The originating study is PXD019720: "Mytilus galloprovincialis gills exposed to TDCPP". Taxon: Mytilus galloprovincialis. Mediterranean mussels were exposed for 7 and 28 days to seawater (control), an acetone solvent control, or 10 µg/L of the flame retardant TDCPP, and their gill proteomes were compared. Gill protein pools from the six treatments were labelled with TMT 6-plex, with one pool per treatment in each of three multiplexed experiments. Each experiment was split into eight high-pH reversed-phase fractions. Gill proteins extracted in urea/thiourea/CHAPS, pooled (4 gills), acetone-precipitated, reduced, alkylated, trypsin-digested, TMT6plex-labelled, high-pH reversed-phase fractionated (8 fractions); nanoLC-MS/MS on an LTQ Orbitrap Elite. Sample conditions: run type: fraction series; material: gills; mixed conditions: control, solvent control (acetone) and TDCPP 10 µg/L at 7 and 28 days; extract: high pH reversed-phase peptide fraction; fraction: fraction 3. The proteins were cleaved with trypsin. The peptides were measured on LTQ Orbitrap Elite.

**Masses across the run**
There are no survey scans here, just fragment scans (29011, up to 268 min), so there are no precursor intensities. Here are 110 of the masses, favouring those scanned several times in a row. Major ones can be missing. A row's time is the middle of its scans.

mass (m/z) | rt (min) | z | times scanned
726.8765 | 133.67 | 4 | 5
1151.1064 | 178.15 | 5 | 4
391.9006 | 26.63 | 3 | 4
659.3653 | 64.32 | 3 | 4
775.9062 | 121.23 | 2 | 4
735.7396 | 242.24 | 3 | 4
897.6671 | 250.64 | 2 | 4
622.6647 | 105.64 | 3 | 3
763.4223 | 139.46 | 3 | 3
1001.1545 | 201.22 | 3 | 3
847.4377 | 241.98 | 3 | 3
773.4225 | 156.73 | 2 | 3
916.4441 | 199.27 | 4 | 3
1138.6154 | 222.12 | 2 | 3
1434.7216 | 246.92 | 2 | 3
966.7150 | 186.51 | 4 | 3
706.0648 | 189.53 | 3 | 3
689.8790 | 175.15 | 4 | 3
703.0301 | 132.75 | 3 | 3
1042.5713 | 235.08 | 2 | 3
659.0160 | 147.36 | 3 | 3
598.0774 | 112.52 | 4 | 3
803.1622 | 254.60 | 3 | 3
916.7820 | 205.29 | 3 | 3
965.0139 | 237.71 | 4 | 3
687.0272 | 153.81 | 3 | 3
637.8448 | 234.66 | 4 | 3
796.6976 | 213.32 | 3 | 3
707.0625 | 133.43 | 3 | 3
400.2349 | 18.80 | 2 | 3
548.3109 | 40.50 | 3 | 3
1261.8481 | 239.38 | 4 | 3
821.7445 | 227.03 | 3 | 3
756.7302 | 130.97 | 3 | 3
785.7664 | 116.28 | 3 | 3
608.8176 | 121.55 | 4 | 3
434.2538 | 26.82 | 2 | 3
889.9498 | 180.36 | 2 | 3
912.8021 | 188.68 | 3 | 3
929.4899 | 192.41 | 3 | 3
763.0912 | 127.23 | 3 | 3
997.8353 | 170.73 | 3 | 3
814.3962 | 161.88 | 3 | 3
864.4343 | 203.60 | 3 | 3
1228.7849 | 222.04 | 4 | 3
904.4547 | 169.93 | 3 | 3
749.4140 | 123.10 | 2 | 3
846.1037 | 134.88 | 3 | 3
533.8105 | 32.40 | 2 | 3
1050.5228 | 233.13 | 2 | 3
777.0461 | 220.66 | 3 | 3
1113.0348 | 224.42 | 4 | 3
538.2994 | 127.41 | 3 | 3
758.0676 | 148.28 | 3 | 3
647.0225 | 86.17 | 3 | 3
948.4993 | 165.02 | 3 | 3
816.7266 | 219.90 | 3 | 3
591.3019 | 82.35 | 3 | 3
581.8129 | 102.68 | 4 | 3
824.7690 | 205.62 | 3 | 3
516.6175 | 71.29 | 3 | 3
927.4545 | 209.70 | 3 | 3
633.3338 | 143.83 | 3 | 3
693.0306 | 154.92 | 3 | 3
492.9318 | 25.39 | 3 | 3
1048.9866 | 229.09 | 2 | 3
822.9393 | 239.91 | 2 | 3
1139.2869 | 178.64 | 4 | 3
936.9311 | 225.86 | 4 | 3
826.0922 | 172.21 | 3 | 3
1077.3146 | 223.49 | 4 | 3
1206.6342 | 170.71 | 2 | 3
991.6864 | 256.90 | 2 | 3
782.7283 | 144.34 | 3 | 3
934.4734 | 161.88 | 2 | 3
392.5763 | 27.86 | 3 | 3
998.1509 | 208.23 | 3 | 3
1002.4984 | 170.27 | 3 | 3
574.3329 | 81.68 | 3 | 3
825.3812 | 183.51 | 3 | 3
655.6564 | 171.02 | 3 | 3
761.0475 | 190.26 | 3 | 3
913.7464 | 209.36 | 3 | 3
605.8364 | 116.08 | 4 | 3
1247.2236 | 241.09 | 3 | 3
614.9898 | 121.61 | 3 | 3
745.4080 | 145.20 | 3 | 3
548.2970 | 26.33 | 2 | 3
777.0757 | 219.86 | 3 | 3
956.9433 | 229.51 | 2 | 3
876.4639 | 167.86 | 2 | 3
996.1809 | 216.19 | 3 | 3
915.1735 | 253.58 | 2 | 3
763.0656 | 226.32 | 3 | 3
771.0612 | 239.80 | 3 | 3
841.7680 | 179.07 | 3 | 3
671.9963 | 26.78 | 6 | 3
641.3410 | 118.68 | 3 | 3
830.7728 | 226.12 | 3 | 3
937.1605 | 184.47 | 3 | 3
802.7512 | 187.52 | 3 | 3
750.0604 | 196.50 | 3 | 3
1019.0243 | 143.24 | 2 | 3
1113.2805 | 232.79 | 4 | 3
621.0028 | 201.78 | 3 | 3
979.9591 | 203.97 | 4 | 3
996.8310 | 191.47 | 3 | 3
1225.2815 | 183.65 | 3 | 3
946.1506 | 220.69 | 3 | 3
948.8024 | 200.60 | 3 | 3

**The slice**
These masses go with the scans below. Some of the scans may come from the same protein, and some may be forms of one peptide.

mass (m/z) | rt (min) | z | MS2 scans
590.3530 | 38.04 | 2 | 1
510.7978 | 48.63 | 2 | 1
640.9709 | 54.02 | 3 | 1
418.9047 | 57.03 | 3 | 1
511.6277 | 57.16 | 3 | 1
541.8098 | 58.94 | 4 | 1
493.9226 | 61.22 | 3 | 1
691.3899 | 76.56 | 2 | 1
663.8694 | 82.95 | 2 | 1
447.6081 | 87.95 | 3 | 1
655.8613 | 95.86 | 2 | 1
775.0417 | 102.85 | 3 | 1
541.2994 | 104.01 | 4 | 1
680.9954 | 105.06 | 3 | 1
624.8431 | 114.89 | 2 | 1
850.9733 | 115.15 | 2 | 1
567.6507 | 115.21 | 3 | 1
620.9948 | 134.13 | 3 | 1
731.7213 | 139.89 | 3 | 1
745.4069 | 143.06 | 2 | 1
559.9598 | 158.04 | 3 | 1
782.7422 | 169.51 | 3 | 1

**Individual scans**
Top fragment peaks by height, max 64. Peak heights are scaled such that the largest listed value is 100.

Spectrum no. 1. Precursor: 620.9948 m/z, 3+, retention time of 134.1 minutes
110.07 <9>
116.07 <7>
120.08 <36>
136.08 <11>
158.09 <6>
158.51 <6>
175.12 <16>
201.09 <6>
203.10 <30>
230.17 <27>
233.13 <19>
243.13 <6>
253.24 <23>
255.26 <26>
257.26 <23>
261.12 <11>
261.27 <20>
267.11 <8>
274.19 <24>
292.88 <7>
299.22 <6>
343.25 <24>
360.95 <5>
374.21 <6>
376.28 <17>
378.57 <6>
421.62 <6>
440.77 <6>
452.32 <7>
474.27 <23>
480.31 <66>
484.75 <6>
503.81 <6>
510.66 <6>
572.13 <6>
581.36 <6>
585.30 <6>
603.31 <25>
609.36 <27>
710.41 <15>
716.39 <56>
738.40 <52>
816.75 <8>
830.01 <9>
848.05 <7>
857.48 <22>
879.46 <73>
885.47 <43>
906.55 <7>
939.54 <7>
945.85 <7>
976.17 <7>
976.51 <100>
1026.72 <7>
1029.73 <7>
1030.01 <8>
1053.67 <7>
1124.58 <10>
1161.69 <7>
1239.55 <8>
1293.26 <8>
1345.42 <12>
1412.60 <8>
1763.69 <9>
Fragment assignments: 175.12 (y1), 274.19 (y2), 474.27 (y4), 603.31 (y5), 716.39 (y6), 879.46 (y7), 976.51 (y8), 343.25 (b1), 480.31 (b2), 609.36 (b3), 738.40 (b4), 885.47 (b5), 158.09 (y1-NH3), 585.30 (y5-H2O), 452.32 (a2), 581.36 (a3), 710.41 (a4), 857.48 (a5), 201.09 (internal EA), 233.13 (internal PY-CO), 243.13 (internal LE), 261.12 (internal PY), 267.11 (internal HE), 110.07 (immonium H), 120.08 (immonium F), 136.08 (immonium Y), 230.17 (cleaved tag)
Possible sequences:
1) (+229.16)-LHEEFPYLEAEVR [near certain]

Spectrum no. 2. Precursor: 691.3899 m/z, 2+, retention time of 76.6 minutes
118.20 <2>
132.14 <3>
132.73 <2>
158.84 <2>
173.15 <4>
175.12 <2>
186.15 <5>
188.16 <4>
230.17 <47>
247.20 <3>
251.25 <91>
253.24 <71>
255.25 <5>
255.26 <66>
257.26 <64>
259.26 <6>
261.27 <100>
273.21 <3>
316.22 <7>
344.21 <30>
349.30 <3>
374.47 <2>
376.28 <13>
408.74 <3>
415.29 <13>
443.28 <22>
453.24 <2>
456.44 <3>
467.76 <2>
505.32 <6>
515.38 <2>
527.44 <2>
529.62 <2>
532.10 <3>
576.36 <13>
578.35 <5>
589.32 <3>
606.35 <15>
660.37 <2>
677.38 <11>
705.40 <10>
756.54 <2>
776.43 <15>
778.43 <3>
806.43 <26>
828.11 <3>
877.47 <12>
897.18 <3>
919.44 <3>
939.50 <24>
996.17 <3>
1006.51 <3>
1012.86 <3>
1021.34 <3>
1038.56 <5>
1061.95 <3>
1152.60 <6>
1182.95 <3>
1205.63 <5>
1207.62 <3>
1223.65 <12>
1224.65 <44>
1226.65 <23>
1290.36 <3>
Fragment assignments: 376.28 (y1), 505.32 (y2), 576.36 (y3), 705.40 (y4), 776.43 (y5), 939.50 (y6), 1038.56 (y7), 344.21 (b1), 443.28 (b2), 606.35 (b3), 677.38 (b4), 806.43 (b5), 877.47 (b6), 1006.51 (b7), 589.32 (b3-NH3), 316.22 (a1), 415.29 (a2), 578.35 (a3), 778.43 (a5), 230.17 (cleaved tag)
Possible sequences:
1) (+229.16)-NVYAEAEK(+229.16) [near certain]

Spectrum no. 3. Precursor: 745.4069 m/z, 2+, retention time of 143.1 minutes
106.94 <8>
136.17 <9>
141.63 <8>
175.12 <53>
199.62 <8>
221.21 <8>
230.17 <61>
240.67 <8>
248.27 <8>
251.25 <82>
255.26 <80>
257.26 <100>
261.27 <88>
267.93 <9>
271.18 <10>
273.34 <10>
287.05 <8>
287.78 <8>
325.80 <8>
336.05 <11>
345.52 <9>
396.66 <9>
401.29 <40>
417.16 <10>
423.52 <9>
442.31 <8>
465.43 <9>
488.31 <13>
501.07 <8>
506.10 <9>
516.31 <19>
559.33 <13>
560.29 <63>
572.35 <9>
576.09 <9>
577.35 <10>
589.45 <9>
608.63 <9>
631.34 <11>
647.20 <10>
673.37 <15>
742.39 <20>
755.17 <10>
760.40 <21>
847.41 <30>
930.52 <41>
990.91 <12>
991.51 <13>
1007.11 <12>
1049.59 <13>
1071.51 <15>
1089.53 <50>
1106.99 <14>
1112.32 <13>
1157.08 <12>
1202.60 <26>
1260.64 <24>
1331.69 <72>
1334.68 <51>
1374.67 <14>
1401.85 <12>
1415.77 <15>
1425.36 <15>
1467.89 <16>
Fragment assignments: 175.12 (y1), 401.29 (y3), 516.31 (y4), 631.34 (y5), 930.52 (y8), 560.29 (b3), 673.37 (b4), 760.40 (b5), 1089.53 (b8), 1202.60 (b9), 271.18 (y2-NH3), 742.39 (b5-H2O), 1071.51 (b8-H2O), 417.16 (internal SVDD), 230.17 (cleaved tag)
Possible sequences:
1) (+229.16)-SQDISVDDLLR [near certain]

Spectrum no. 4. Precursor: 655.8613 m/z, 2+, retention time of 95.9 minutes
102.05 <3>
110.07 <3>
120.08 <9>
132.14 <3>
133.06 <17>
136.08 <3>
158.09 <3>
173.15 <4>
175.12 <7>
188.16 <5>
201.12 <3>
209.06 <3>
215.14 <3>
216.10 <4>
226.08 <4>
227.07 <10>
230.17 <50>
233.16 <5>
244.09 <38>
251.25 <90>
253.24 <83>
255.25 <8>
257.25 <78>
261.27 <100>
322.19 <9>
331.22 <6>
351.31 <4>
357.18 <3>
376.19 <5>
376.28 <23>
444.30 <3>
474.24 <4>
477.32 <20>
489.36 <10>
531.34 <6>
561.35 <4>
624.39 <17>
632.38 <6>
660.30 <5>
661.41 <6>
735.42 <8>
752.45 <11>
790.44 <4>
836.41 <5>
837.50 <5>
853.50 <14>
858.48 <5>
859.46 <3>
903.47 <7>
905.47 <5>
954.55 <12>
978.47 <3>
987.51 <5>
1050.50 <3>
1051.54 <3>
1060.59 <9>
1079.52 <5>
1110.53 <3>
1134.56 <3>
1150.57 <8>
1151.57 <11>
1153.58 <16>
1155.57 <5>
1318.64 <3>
Fragment assignments: 376.28 (y1), 477.32 (y2), 624.39 (y3), 752.45 (y4), 853.50 (y5), 954.55 (y6), 244.09 (b2), 357.18 (b3), 735.42 (y4-NH3), 226.08 (b2-H2O), 227.07 (b2-NH3), 216.10 (a2), 120.08 (immonium F), 230.17 (cleaved tag)
Possible sequences:
1) DQITTQFTK(+229.16) [near certain]

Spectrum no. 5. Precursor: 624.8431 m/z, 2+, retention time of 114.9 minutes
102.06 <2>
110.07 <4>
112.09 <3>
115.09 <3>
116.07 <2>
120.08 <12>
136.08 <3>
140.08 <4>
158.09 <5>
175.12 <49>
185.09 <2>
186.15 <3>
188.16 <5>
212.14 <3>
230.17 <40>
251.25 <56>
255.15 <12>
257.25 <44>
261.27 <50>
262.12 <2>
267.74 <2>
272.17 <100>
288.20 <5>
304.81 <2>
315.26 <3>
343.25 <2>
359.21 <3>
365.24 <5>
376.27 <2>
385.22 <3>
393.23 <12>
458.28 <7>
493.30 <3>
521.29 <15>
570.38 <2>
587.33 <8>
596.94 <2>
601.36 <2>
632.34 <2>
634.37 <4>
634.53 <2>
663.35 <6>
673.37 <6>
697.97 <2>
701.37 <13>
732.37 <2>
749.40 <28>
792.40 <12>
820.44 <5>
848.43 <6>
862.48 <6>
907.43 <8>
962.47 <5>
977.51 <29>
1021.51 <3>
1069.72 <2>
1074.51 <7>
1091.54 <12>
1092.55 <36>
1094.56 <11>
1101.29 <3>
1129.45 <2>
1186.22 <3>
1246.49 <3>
Fragment assignments: 175.12 (y1), 272.17 (y2), 393.23 (b1), 521.29 (b2), 634.37 (b3), 749.40 (b4), 862.48 (b5), 977.51 (b6), 158.09 (y1-NH3), 255.15 (y2-NH3), 732.37 (b4-NH3), 365.24 (a1), 493.30 (a2), 112.09 (immonium R-NH3), 136.08 (immonium Y), 230.17 (cleaved tag)
Possible sequences:
1) (+229.16)-YQIDLDPR [near certain]

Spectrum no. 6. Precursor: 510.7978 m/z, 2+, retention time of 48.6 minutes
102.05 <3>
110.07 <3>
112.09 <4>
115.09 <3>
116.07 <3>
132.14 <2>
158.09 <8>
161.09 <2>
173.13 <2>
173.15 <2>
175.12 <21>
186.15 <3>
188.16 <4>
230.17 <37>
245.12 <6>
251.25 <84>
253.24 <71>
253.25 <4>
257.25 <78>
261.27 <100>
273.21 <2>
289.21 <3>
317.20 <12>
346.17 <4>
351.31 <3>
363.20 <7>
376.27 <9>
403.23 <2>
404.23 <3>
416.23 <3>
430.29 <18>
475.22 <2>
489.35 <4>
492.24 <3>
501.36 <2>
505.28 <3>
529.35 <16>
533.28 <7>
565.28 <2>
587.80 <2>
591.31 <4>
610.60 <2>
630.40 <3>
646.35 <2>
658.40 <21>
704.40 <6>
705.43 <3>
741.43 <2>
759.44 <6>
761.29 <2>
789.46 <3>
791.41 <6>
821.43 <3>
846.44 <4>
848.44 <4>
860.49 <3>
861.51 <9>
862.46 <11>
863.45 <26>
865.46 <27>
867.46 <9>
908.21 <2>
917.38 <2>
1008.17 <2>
Fragment assignments: 175.12 (y1), 363.20 (y3), 492.24 (y4), 591.31 (y5), 704.40 (y6), 317.20 (b1), 430.29 (b2), 529.35 (b3), 658.40 (b4), 759.44 (b5), 158.09 (y1-NH3), 245.12 (y2-NH3), 346.17 (y3-NH3), 475.22 (y4-NH3), 741.43 (b5-H2O), 289.21 (a1), 501.36 (a3), 102.05 (immonium E), 112.09 (immonium R-NH3), 230.17 (cleaved tag)
Possible sequences:
1) (+229.16)-SIVETSR [near certain]

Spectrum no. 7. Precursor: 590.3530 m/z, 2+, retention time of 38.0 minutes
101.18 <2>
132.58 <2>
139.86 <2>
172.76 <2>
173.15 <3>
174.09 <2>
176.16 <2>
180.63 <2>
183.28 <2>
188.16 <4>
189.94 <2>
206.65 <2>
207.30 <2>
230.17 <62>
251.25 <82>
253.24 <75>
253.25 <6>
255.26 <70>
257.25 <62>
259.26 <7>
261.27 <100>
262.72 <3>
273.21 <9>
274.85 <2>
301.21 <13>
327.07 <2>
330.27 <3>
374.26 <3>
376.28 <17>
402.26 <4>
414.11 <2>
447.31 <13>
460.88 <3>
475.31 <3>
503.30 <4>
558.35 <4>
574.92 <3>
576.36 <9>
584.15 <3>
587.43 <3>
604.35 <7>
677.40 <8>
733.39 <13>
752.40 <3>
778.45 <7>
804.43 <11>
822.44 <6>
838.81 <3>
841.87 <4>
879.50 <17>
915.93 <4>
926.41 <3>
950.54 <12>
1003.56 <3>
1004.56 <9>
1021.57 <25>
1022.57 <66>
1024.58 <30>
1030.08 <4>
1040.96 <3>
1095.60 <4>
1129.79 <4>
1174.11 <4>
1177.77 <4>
Fragment assignments: 376.28 (y1), 447.31 (y2), 576.36 (y3), 677.40 (y4), 778.45 (y5), 879.50 (y6), 301.21 (b1), 402.26 (b2), 503.30 (b3), 604.35 (b4), 733.39 (b5), 804.43 (b6), 558.35 (y3-H2O), 273.21 (a1), 374.26 (a2), 475.31 (a3), 230.17 (cleaved tag)
Possible sequences:
1) (+229.16)-ATTTEAK(+229.16) [near certain]

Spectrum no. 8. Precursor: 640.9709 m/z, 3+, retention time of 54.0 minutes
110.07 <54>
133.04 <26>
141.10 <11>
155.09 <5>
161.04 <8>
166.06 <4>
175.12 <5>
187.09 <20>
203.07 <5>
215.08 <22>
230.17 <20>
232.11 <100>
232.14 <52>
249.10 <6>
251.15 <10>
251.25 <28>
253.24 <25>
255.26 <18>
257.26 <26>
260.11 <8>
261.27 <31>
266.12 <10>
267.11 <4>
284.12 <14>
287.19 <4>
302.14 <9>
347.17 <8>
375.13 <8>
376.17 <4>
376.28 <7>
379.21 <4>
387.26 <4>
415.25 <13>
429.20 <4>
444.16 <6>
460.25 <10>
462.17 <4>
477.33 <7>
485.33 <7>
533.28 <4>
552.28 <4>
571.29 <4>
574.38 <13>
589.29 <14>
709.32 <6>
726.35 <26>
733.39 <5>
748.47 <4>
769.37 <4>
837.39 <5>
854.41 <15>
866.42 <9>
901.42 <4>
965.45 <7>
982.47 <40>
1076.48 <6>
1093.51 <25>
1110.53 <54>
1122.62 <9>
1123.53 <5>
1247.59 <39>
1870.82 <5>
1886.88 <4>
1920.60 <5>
Fragment assignments: 175.12 (y1), 232.14 (y2), 347.17 (y3), 460.25 (y4), 589.29 (y5), 726.35 (y6), 854.41 (y7), 982.47 (y8), 1110.53 (y9), 1247.59 (y10), 260.11 (b2), 375.13 (b3), 462.17 (b4), 571.29 (y5-H2O), 709.32 (y6-NH3), 837.39 (y7-NH3), 965.45 (y8-NH3), 1093.51 (y9-NH3), 444.16 (b4-H2O), 133.04 (a1), 232.11 (a2), 203.07 (internal DS), 249.10 (internal HE-H2O), 251.15 (internal LH), 266.12 (internal HQ), 267.11 (internal HE), 284.12 (internal VDS-H2O), 302.14 (internal VDS), 379.21 (internal LHQ), 110.07 (immonium H)
Possible sequences:
1) C(+57.02)VDSVLHQQQHEIDGR [near certain]

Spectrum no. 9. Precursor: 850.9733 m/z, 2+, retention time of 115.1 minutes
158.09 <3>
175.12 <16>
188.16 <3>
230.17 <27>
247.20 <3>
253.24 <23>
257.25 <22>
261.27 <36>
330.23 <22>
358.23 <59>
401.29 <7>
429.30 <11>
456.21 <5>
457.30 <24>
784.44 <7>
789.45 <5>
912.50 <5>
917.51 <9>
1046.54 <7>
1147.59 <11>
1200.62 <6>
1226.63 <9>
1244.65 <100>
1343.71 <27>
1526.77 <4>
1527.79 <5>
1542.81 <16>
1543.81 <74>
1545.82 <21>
Fragment assignments: 175.12 (y1), 401.29 (y3), 789.45 (y7), 917.51 (y8), 1046.54 (y9), 1147.59 (y10), 1244.65 (y11), 1343.71 (y12), 358.23 (b1), 457.30 (b2), 784.44 (b5), 912.50 (b6), 158.09 (y1-NH3), 1226.63 (y11-H2O), 330.23 (a1), 429.30 (a2), 456.21 (internal PTEQ), 230.17 (cleaved tag)
Possible sequences:
1) (+229.16)-QVPTEQATSELLR [near certain]

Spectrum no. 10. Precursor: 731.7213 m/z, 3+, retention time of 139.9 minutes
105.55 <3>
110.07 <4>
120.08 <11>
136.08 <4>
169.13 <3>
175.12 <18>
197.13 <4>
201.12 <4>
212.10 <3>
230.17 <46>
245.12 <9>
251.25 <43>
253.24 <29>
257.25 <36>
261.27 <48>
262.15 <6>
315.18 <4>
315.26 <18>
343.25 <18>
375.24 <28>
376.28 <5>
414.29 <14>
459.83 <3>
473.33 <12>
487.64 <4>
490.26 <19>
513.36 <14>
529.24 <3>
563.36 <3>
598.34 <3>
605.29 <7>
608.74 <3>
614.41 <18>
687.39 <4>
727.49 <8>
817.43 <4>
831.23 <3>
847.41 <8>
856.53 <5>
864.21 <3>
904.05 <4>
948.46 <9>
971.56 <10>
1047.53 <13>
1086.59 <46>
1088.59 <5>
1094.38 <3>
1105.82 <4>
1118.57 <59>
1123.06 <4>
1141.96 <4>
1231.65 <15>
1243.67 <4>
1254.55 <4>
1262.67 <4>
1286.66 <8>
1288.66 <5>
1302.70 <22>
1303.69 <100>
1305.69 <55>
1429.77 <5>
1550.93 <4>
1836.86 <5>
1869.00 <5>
Fragment assignments: 175.12 (y1), 262.15 (y2), 375.24 (y3), 490.26 (y4), 343.25 (b1), 414.29 (b2), 614.41 (b4), 727.49 (b5), 245.12 (y2-NH3), 529.24 (y9-H2O++), 315.26 (a1), 473.33 (a3), 136.08 (immonium Y), 230.17 (cleaved tag)
Possible sequences:
1) (+229.16)-IASLLYDIMQDNPN(+0.98)ISR [long shot]

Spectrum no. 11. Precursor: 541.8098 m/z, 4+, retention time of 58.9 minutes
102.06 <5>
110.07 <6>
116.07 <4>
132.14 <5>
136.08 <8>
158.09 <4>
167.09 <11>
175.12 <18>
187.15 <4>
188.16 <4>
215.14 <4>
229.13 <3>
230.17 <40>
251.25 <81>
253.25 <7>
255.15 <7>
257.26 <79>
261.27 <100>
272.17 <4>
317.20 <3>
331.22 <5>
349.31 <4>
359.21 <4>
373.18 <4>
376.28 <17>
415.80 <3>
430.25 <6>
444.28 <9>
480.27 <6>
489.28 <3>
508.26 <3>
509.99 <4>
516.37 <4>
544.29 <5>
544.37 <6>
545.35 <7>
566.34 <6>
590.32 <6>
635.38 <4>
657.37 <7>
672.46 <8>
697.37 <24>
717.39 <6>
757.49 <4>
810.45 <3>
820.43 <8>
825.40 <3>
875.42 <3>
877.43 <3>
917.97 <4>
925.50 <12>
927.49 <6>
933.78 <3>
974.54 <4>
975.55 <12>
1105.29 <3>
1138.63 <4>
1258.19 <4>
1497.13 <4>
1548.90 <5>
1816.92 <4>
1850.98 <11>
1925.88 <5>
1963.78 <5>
Fragment assignments: 175.12 (y1), 489.28 (y5), 717.39 (y7), 566.34 (y9++), 317.20 (b1), 158.09 (y1-NH3), 229.13 (y2-NH3), 373.18 (y4-NH3), 102.06 (immonium E), 230.17 (cleaved tag)
Possible sequences:
1) (+229.16)-SK(+229.16)DEN(+0.98)GK(+229.16)EVVSGAR [likely]

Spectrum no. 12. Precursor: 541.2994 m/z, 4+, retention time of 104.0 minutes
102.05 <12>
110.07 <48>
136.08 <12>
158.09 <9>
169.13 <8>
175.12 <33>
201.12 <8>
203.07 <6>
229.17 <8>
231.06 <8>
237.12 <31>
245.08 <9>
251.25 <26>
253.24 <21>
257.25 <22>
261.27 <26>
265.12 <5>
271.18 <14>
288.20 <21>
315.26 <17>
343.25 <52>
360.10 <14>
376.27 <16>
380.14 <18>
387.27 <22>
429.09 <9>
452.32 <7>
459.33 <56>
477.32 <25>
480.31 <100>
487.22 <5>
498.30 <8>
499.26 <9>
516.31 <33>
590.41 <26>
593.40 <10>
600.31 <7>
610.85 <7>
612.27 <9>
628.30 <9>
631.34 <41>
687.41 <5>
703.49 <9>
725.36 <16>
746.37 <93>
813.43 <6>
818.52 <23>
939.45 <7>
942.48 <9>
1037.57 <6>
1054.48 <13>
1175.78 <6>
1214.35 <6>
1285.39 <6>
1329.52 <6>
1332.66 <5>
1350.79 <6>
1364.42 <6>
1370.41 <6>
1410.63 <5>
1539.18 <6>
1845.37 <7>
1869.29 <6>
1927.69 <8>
Fragment assignments: 175.12 (y1), 288.20 (y2), 387.27 (y3), 516.31 (y4), 631.34 (y5), 746.37 (y6), 942.48 (y8), 343.25 (b1), 480.31 (b2), 593.40 (b3), 610.85 (b8++), 158.09 (y1-NH3), 271.18 (y2-NH3), 498.30 (y4-H2O), 315.26 (a1), 452.32 (a2), 203.07 (internal DD-CO), 231.06 (internal DD), 245.08 (internal DE), 360.10 (internal DDE), 499.26 (internal INRD), 102.05 (immonium E), 110.07 (immonium H)
Possible sequences:
1) (+229.16)-IHIINRDEPVDDEVLR [near certain]

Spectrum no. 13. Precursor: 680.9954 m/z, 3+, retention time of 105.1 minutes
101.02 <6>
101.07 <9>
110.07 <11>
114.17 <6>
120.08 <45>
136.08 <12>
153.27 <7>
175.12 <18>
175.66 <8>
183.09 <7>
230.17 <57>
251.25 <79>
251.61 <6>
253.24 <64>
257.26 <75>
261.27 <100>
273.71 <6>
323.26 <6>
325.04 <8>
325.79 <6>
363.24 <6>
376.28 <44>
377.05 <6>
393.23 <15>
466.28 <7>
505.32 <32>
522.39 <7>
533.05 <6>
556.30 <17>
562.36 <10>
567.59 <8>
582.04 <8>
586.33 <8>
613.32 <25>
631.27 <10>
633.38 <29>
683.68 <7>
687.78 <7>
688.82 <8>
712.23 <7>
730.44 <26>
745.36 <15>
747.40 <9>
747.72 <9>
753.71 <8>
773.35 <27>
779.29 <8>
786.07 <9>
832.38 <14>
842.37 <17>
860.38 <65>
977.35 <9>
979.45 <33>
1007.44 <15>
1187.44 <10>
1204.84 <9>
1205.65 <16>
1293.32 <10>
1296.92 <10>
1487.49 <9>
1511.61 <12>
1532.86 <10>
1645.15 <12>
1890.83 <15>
Fragment assignments: 376.28 (y1), 505.32 (y2), 633.38 (y3), 393.23 (b1), 556.30 (b2), 613.32 (b3), 773.35 (b4), 860.38 (b5), 842.37 (b5-H2O), 745.36 (a4), 832.38 (a5), 101.07 (immonium Q), 120.08 (immonium F), 136.08 (immonium Y), 230.17 (cleaved tag)
Possible sequences:
1) (+229.16)-YYGC(+57.02)SFADSQQEK(+229.16) [near certain]

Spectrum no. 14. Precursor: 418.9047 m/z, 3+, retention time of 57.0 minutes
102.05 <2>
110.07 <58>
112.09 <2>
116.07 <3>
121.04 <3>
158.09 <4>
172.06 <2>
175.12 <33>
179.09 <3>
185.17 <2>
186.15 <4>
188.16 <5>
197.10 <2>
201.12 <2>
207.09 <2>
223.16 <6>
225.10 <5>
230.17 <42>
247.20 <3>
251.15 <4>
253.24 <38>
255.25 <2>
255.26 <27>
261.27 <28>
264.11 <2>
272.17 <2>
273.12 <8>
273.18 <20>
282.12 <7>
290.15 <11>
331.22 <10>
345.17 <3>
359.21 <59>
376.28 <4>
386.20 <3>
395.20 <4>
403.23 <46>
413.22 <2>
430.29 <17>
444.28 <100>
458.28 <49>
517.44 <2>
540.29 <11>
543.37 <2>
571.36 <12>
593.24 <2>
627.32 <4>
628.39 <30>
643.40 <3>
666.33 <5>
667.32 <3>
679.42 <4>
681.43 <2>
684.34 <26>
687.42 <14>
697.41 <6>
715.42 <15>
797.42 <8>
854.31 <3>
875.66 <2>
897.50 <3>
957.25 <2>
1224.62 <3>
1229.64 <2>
Fragment assignments: 175.12 (y1), 290.15 (y2), 403.23 (y3), 540.29 (y4), 627.32 (y5), 684.34 (y6), 797.42 (y7), 359.21 (b1), 458.28 (b2), 571.36 (b3), 628.39 (b4), 715.42 (b5), 158.09 (y1-NH3), 273.12 (y2-NH3), 386.20 (y3-NH3), 666.33 (y6-H2O), 667.32 (y6-NH3), 697.41 (b5-H2O), 331.22 (a1), 430.29 (a2), 543.37 (a3), 687.42 (a5), 197.10 (internal SH-CO), 207.09 (internal SH-H2O), 223.16 (internal HI-CO), 225.10 (internal SH), 251.15 (internal HI), 264.11 (internal GSH-H2O), 282.12 (internal GSH), 395.20 (internal LGSH), 102.05 (immonium E), 110.07 (immonium H), 112.09 (immonium R-NH3), 230.17 (cleaved tag)
Possible sequences:
1) (+229.16)-EVLGSHIDR [near certain]

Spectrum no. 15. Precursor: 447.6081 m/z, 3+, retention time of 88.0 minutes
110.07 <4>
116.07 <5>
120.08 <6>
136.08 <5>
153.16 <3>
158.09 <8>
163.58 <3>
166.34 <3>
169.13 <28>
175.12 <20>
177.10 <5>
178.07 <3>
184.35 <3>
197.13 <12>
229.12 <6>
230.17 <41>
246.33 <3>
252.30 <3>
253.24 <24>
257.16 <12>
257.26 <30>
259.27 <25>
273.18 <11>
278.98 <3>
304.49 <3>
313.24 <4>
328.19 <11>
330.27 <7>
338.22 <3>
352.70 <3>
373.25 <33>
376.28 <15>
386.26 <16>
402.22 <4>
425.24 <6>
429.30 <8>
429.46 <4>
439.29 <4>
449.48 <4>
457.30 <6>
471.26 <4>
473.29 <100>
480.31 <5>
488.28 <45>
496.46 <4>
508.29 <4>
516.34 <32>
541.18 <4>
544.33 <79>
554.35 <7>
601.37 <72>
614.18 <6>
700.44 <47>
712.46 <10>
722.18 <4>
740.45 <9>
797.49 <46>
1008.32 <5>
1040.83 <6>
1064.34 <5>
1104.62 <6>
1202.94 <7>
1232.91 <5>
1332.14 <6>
Fragment assignments: 175.12 (y1), 373.25 (y3), 488.28 (y4), 601.37 (y5), 700.44 (y6), 797.49 (y7), 473.29 (b2), 544.33 (b3), 740.45 (b5), 158.09 (y1-NH3), 257.16 (y2-NH3), 471.26 (y4-NH3), 516.34 (a3), 712.46 (a5), 169.13 (internal PV-CO), 197.13 (internal PV), 229.12 (internal ID), 328.19 (internal VID), 425.24 (internal PVID), 429.30 (internal K(+229.16)A), 230.17 (cleaved tag)
Possible sequences:
1) DK(+229.16)APVIDVVR [near certain]

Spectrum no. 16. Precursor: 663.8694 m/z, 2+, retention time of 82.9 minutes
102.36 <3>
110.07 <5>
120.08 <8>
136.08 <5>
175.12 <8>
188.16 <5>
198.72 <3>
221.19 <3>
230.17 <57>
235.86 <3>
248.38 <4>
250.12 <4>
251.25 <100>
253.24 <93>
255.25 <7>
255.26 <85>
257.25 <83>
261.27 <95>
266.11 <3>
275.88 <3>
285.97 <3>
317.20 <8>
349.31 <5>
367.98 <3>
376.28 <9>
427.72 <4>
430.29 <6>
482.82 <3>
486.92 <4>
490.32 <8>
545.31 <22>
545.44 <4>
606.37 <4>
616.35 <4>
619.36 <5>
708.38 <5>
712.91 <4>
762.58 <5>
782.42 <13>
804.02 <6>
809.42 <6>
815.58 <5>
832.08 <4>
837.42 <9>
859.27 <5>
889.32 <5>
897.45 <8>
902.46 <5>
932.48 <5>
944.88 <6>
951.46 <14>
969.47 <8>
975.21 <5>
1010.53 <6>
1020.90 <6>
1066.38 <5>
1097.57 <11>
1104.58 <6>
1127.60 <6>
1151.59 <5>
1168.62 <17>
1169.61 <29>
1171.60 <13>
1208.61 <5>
Fragment assignments: 376.28 (y1), 490.32 (y2), 619.36 (y3), 782.42 (y4), 897.45 (y5), 1010.53 (y6), 317.20 (b1), 430.29 (b2), 545.31 (b3), 708.38 (b4), 837.42 (b5), 951.46 (b6), 809.42 (a5), 136.08 (immonium Y), 230.17 (cleaved tag)
Possible sequences:
1) (+229.16)-SLDYENK(+229.16) [very likely]

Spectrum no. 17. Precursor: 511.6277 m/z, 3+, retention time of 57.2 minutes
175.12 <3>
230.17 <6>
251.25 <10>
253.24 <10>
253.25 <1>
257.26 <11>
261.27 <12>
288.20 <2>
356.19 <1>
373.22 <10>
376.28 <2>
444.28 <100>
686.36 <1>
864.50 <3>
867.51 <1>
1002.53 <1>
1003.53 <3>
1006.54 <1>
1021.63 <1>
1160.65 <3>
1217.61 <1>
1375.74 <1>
Fragment assignments: 175.12 (y1), 373.22 (y3), 1160.65 (b6), 356.19 (y3-NH3), 230.17 (cleaved tag)
Possible sequences:
1) (+229.16)-LK(+229.16)TEDDPTR [very likely]

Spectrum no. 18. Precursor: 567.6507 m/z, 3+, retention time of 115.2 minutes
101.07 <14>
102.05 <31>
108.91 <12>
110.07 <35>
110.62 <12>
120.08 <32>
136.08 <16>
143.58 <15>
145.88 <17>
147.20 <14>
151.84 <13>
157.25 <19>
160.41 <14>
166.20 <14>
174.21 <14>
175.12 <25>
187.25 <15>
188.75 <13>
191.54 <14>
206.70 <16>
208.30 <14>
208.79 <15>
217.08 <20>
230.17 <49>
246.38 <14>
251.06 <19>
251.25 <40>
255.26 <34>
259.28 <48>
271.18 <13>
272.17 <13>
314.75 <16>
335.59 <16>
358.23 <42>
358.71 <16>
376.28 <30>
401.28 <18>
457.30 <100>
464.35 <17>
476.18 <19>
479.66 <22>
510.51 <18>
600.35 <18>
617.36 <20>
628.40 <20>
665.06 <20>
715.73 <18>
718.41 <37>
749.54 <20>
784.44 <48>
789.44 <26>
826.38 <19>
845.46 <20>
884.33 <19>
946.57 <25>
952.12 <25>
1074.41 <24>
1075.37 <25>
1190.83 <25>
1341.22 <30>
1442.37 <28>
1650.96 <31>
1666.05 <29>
The same neutral mass as scan 9, at another charge and at about the same time. Shared peaks include that scan's b1, b2, b5, y1, y3 and y7.
Fragment assignments: 175.12 (y1), 401.28 (y3), 617.36 (y5), 718.41 (y6), 789.44 (y7), 358.23 (b1), 457.30 (b2), 784.44 (b5), 271.18 (y2-NH3), 101.07 (immonium Q), 102.05 (immonium E), 230.17 (cleaved tag)
Possible sequences:
1) (+229.16)-QVPTEQATSELLR [near certain]

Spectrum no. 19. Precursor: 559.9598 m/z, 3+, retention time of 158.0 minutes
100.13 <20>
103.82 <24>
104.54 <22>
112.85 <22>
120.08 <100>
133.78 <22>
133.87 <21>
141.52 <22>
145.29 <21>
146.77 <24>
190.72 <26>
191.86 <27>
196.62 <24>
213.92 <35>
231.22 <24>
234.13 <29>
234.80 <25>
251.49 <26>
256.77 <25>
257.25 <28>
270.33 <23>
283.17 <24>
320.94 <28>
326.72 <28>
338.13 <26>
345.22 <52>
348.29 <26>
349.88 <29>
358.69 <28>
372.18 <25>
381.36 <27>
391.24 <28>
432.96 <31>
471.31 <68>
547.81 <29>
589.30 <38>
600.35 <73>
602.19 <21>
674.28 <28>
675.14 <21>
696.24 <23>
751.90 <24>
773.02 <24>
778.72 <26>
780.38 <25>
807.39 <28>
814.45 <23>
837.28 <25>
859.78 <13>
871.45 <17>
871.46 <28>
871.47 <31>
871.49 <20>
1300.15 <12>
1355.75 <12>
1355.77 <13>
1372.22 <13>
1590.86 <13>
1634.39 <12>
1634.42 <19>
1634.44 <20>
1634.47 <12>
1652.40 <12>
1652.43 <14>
Fragment assignments: 345.22 (y3), 589.30 (y5), 807.39 (y7), 471.31 (b2), 600.35 (b3), 871.47 (b6), 120.08 (immonium F)
Possible sequences:
1) (+229.16)-LQEVGDFAEDIGR [very likely]

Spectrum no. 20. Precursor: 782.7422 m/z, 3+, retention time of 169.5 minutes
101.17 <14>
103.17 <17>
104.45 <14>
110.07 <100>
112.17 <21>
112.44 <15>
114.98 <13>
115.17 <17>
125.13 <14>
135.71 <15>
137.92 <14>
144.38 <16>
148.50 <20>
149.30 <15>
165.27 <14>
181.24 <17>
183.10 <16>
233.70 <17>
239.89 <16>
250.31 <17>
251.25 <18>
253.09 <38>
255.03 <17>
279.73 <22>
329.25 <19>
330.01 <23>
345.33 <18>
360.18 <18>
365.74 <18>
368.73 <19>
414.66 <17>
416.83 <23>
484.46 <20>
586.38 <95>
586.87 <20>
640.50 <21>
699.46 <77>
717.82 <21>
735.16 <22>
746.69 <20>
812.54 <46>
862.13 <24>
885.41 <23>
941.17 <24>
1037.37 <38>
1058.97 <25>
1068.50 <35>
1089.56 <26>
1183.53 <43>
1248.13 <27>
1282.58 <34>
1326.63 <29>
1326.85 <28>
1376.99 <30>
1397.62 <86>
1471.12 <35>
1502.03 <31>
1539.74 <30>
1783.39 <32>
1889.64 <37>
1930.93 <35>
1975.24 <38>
Fragment assignments: 1068.50 (y9), 1183.53 (y10), 1282.58 (y11), 1397.62 (y12), 586.38 (b4), 699.46 (b5), 812.54 (b6), 110.07 (immonium H)
Possible sequences:
1) (+229.16)-LAATLIHDVDSEYNVETAR [very likely]

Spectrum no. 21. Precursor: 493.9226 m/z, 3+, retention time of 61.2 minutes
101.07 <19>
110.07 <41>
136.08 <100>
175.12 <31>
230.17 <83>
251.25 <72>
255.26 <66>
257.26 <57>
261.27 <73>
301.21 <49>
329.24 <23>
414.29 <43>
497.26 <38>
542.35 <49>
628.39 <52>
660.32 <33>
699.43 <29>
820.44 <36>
Fragment assignments: 175.12 (y1), 497.26 (y4), 660.32 (y5), 301.21 (b1), 414.29 (b2), 542.35 (b3), 820.44 (b5), 101.07 (immonium Q), 110.07 (immonium H), 136.08 (immonium Y), 230.17 (cleaved tag)
Possible sequences:
1) (+229.16)-ALQYDYGHQR [near certain]

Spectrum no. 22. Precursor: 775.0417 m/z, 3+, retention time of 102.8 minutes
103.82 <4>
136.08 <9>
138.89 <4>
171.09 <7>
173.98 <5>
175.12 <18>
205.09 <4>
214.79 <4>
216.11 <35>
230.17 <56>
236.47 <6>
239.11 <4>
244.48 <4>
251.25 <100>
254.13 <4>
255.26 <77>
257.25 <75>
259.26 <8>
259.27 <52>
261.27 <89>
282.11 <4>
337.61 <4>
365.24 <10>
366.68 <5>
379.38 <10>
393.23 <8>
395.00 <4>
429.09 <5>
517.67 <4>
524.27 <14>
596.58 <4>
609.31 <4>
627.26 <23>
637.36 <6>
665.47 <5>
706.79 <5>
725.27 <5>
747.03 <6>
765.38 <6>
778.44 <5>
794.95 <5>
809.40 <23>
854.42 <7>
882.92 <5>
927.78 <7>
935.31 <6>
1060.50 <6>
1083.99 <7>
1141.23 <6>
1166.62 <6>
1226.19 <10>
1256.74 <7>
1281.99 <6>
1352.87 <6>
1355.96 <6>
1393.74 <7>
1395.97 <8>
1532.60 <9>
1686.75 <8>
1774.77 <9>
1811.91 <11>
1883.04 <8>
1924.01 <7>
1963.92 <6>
Fragment assignments: 175.12 (y1), 627.26 (y4), 1686.75 (y12), 393.23 (b1), 524.27 (b2), 637.36 (b3), 809.40 (b5), 365.24 (a1), 136.08 (immonium Y), 230.17 (cleaved tag)
Possible sequences:
1) (+229.16)-YMIGDTENAK(+229.16)DC(+57.02)YER [likely]

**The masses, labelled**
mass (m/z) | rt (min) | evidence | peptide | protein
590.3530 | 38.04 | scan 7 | (+229.16)-ATTTEAK(+229.16) | Uncharacterized protein (A0A8B6BUP0)
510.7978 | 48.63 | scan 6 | (+229.16)-SIVETSR | Proteasome subunit alpha type (A0A8B6CYK1)
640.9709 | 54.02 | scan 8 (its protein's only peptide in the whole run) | C(+57.02)VDSVLHQQQHEIDGR | RNA-binding protein Musashi (A0A8B6E2E1) (rests on one peptide)
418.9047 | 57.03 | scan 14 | (+229.16)-EVLGSHIDR | Transportin-1 (A0A8B6FZN2)
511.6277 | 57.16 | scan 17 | (+229.16)-LK(+229.16)TEDDPTR | Transportin-1 (A0A8B6FZN2)
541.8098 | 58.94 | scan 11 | (+229.16)-SK(+229.16)DEN(+0.98)GK(+229.16)EVVSGAR (uncertain) | Glycerol-3-phosphate dehydrogenase (A0A8B6FJG6), if the peptide is right
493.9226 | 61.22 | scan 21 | (+229.16)-ALQYDYGHQR | Uncharacterized protein (A0A8B6BUP0)
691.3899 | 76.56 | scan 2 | (+229.16)-NVYAEAEK(+229.16) | Proteasome subunit alpha type (A0A8B6CYK1)
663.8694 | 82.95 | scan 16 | (+229.16)-SLDYENK(+229.16) | Glycerol-3-phosphate dehydrogenase (A0A8B6FJG6)
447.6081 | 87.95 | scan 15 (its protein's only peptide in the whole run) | DK(+229.16)APVIDVVR | Large ribosomal subunit protein uL15 (A0A8B6G5G8) (rests on one peptide)
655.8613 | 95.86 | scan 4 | DQITTQFTK(+229.16) | Calcyclin-binding protein (A0A8B6CEY4)
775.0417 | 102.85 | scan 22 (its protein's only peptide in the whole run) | (+229.16)-YMIGDTENAK(+229.16)DC(+57.02)YER (uncertain) | Cilia- and flagella-associated protein 70 (A0A8B6DL90), if the peptide is right (rests on one peptide)
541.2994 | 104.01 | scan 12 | (+229.16)-IHIINRDEPVDDEVLR | PLAT domain-containing protein (A0A8B6ER29)
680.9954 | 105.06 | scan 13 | (+229.16)-YYGC(+57.02)SFADSQQEK(+229.16) | Switch-associated protein 70 (A0A8B6D610)
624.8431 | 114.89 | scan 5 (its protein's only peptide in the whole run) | (+229.16)-YQIDLDPR | non-specific serine/threonine protein kinase (A0A8B6G6Y8) (rests on one peptide)
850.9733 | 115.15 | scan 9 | (+229.16)-QVPTEQATSELLR | Switch-associated protein 70 (A0A8B6D610)
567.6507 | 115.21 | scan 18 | (+229.16)-QVPTEQATSELLR | Switch-associated protein 70 (A0A8B6D610)
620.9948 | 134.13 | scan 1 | (+229.16)-LHEEFPYLEAEVR | Glycerol-3-phosphate dehydrogenase (A0A8B6FJG6)
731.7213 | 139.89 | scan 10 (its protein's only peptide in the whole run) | (+229.16)-IASLLYDIMQDNPN(+0.98)ISR (only a guess) | DnaJ homolog subfamily C member 13 (A0A8B6FD54), if the peptide is right (rests on one peptide)
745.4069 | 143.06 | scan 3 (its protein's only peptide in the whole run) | (+229.16)-SQDISVDDLLR | Vacuolar-sorting protein SNF8 (A0A8B6HUH2) (rests on one peptide)
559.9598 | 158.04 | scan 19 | (+229.16)-LQEVGDFAEDIGR | Receptor expression-enhancing protein (A0A8B6C295)
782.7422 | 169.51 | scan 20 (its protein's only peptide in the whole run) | (+229.16)-LAATLIHDVDSEYNVETAR | Tripartite motif-containing protein 2/3 (A0A8B6EQ81) (rests on one peptide)

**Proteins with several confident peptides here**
- Scans 1 and 16: 2 peptides of Glycerol-3-phosphate dehydrogenase (MGAL_10B063927, A0A8B6FJG6). These scans cover residues 627-639 and 733-739 of its 822 residues. Scan 11 may belong here too.
- Scans 2 and 6: 2 peptides of Proteasome subunit alpha type (MGAL_10B021000, A0A8B6CYK1). These scans cover residues 87-93 and 231-238 of its 255 residues.
- Scans 7 and 21: 2 peptides of Uncharacterized protein (MGAL_10B005064, A0A8B6BUP0). These scans cover residues 234-243 and 288-294 of its 322 residues.
- Scans 9, 13 and 18: 2 peptides of Switch-associated protein 70 (MGAL_10B036835, A0A8B6D610). These scans cover residues 664-689 of its 814 residues.
- Scans 14 and 17: 2 peptides of Transportin-1 (MGAL_10B025294, A0A8B6FZN2). These scans cover residues 55-63 and 288-296 of its 924 residues.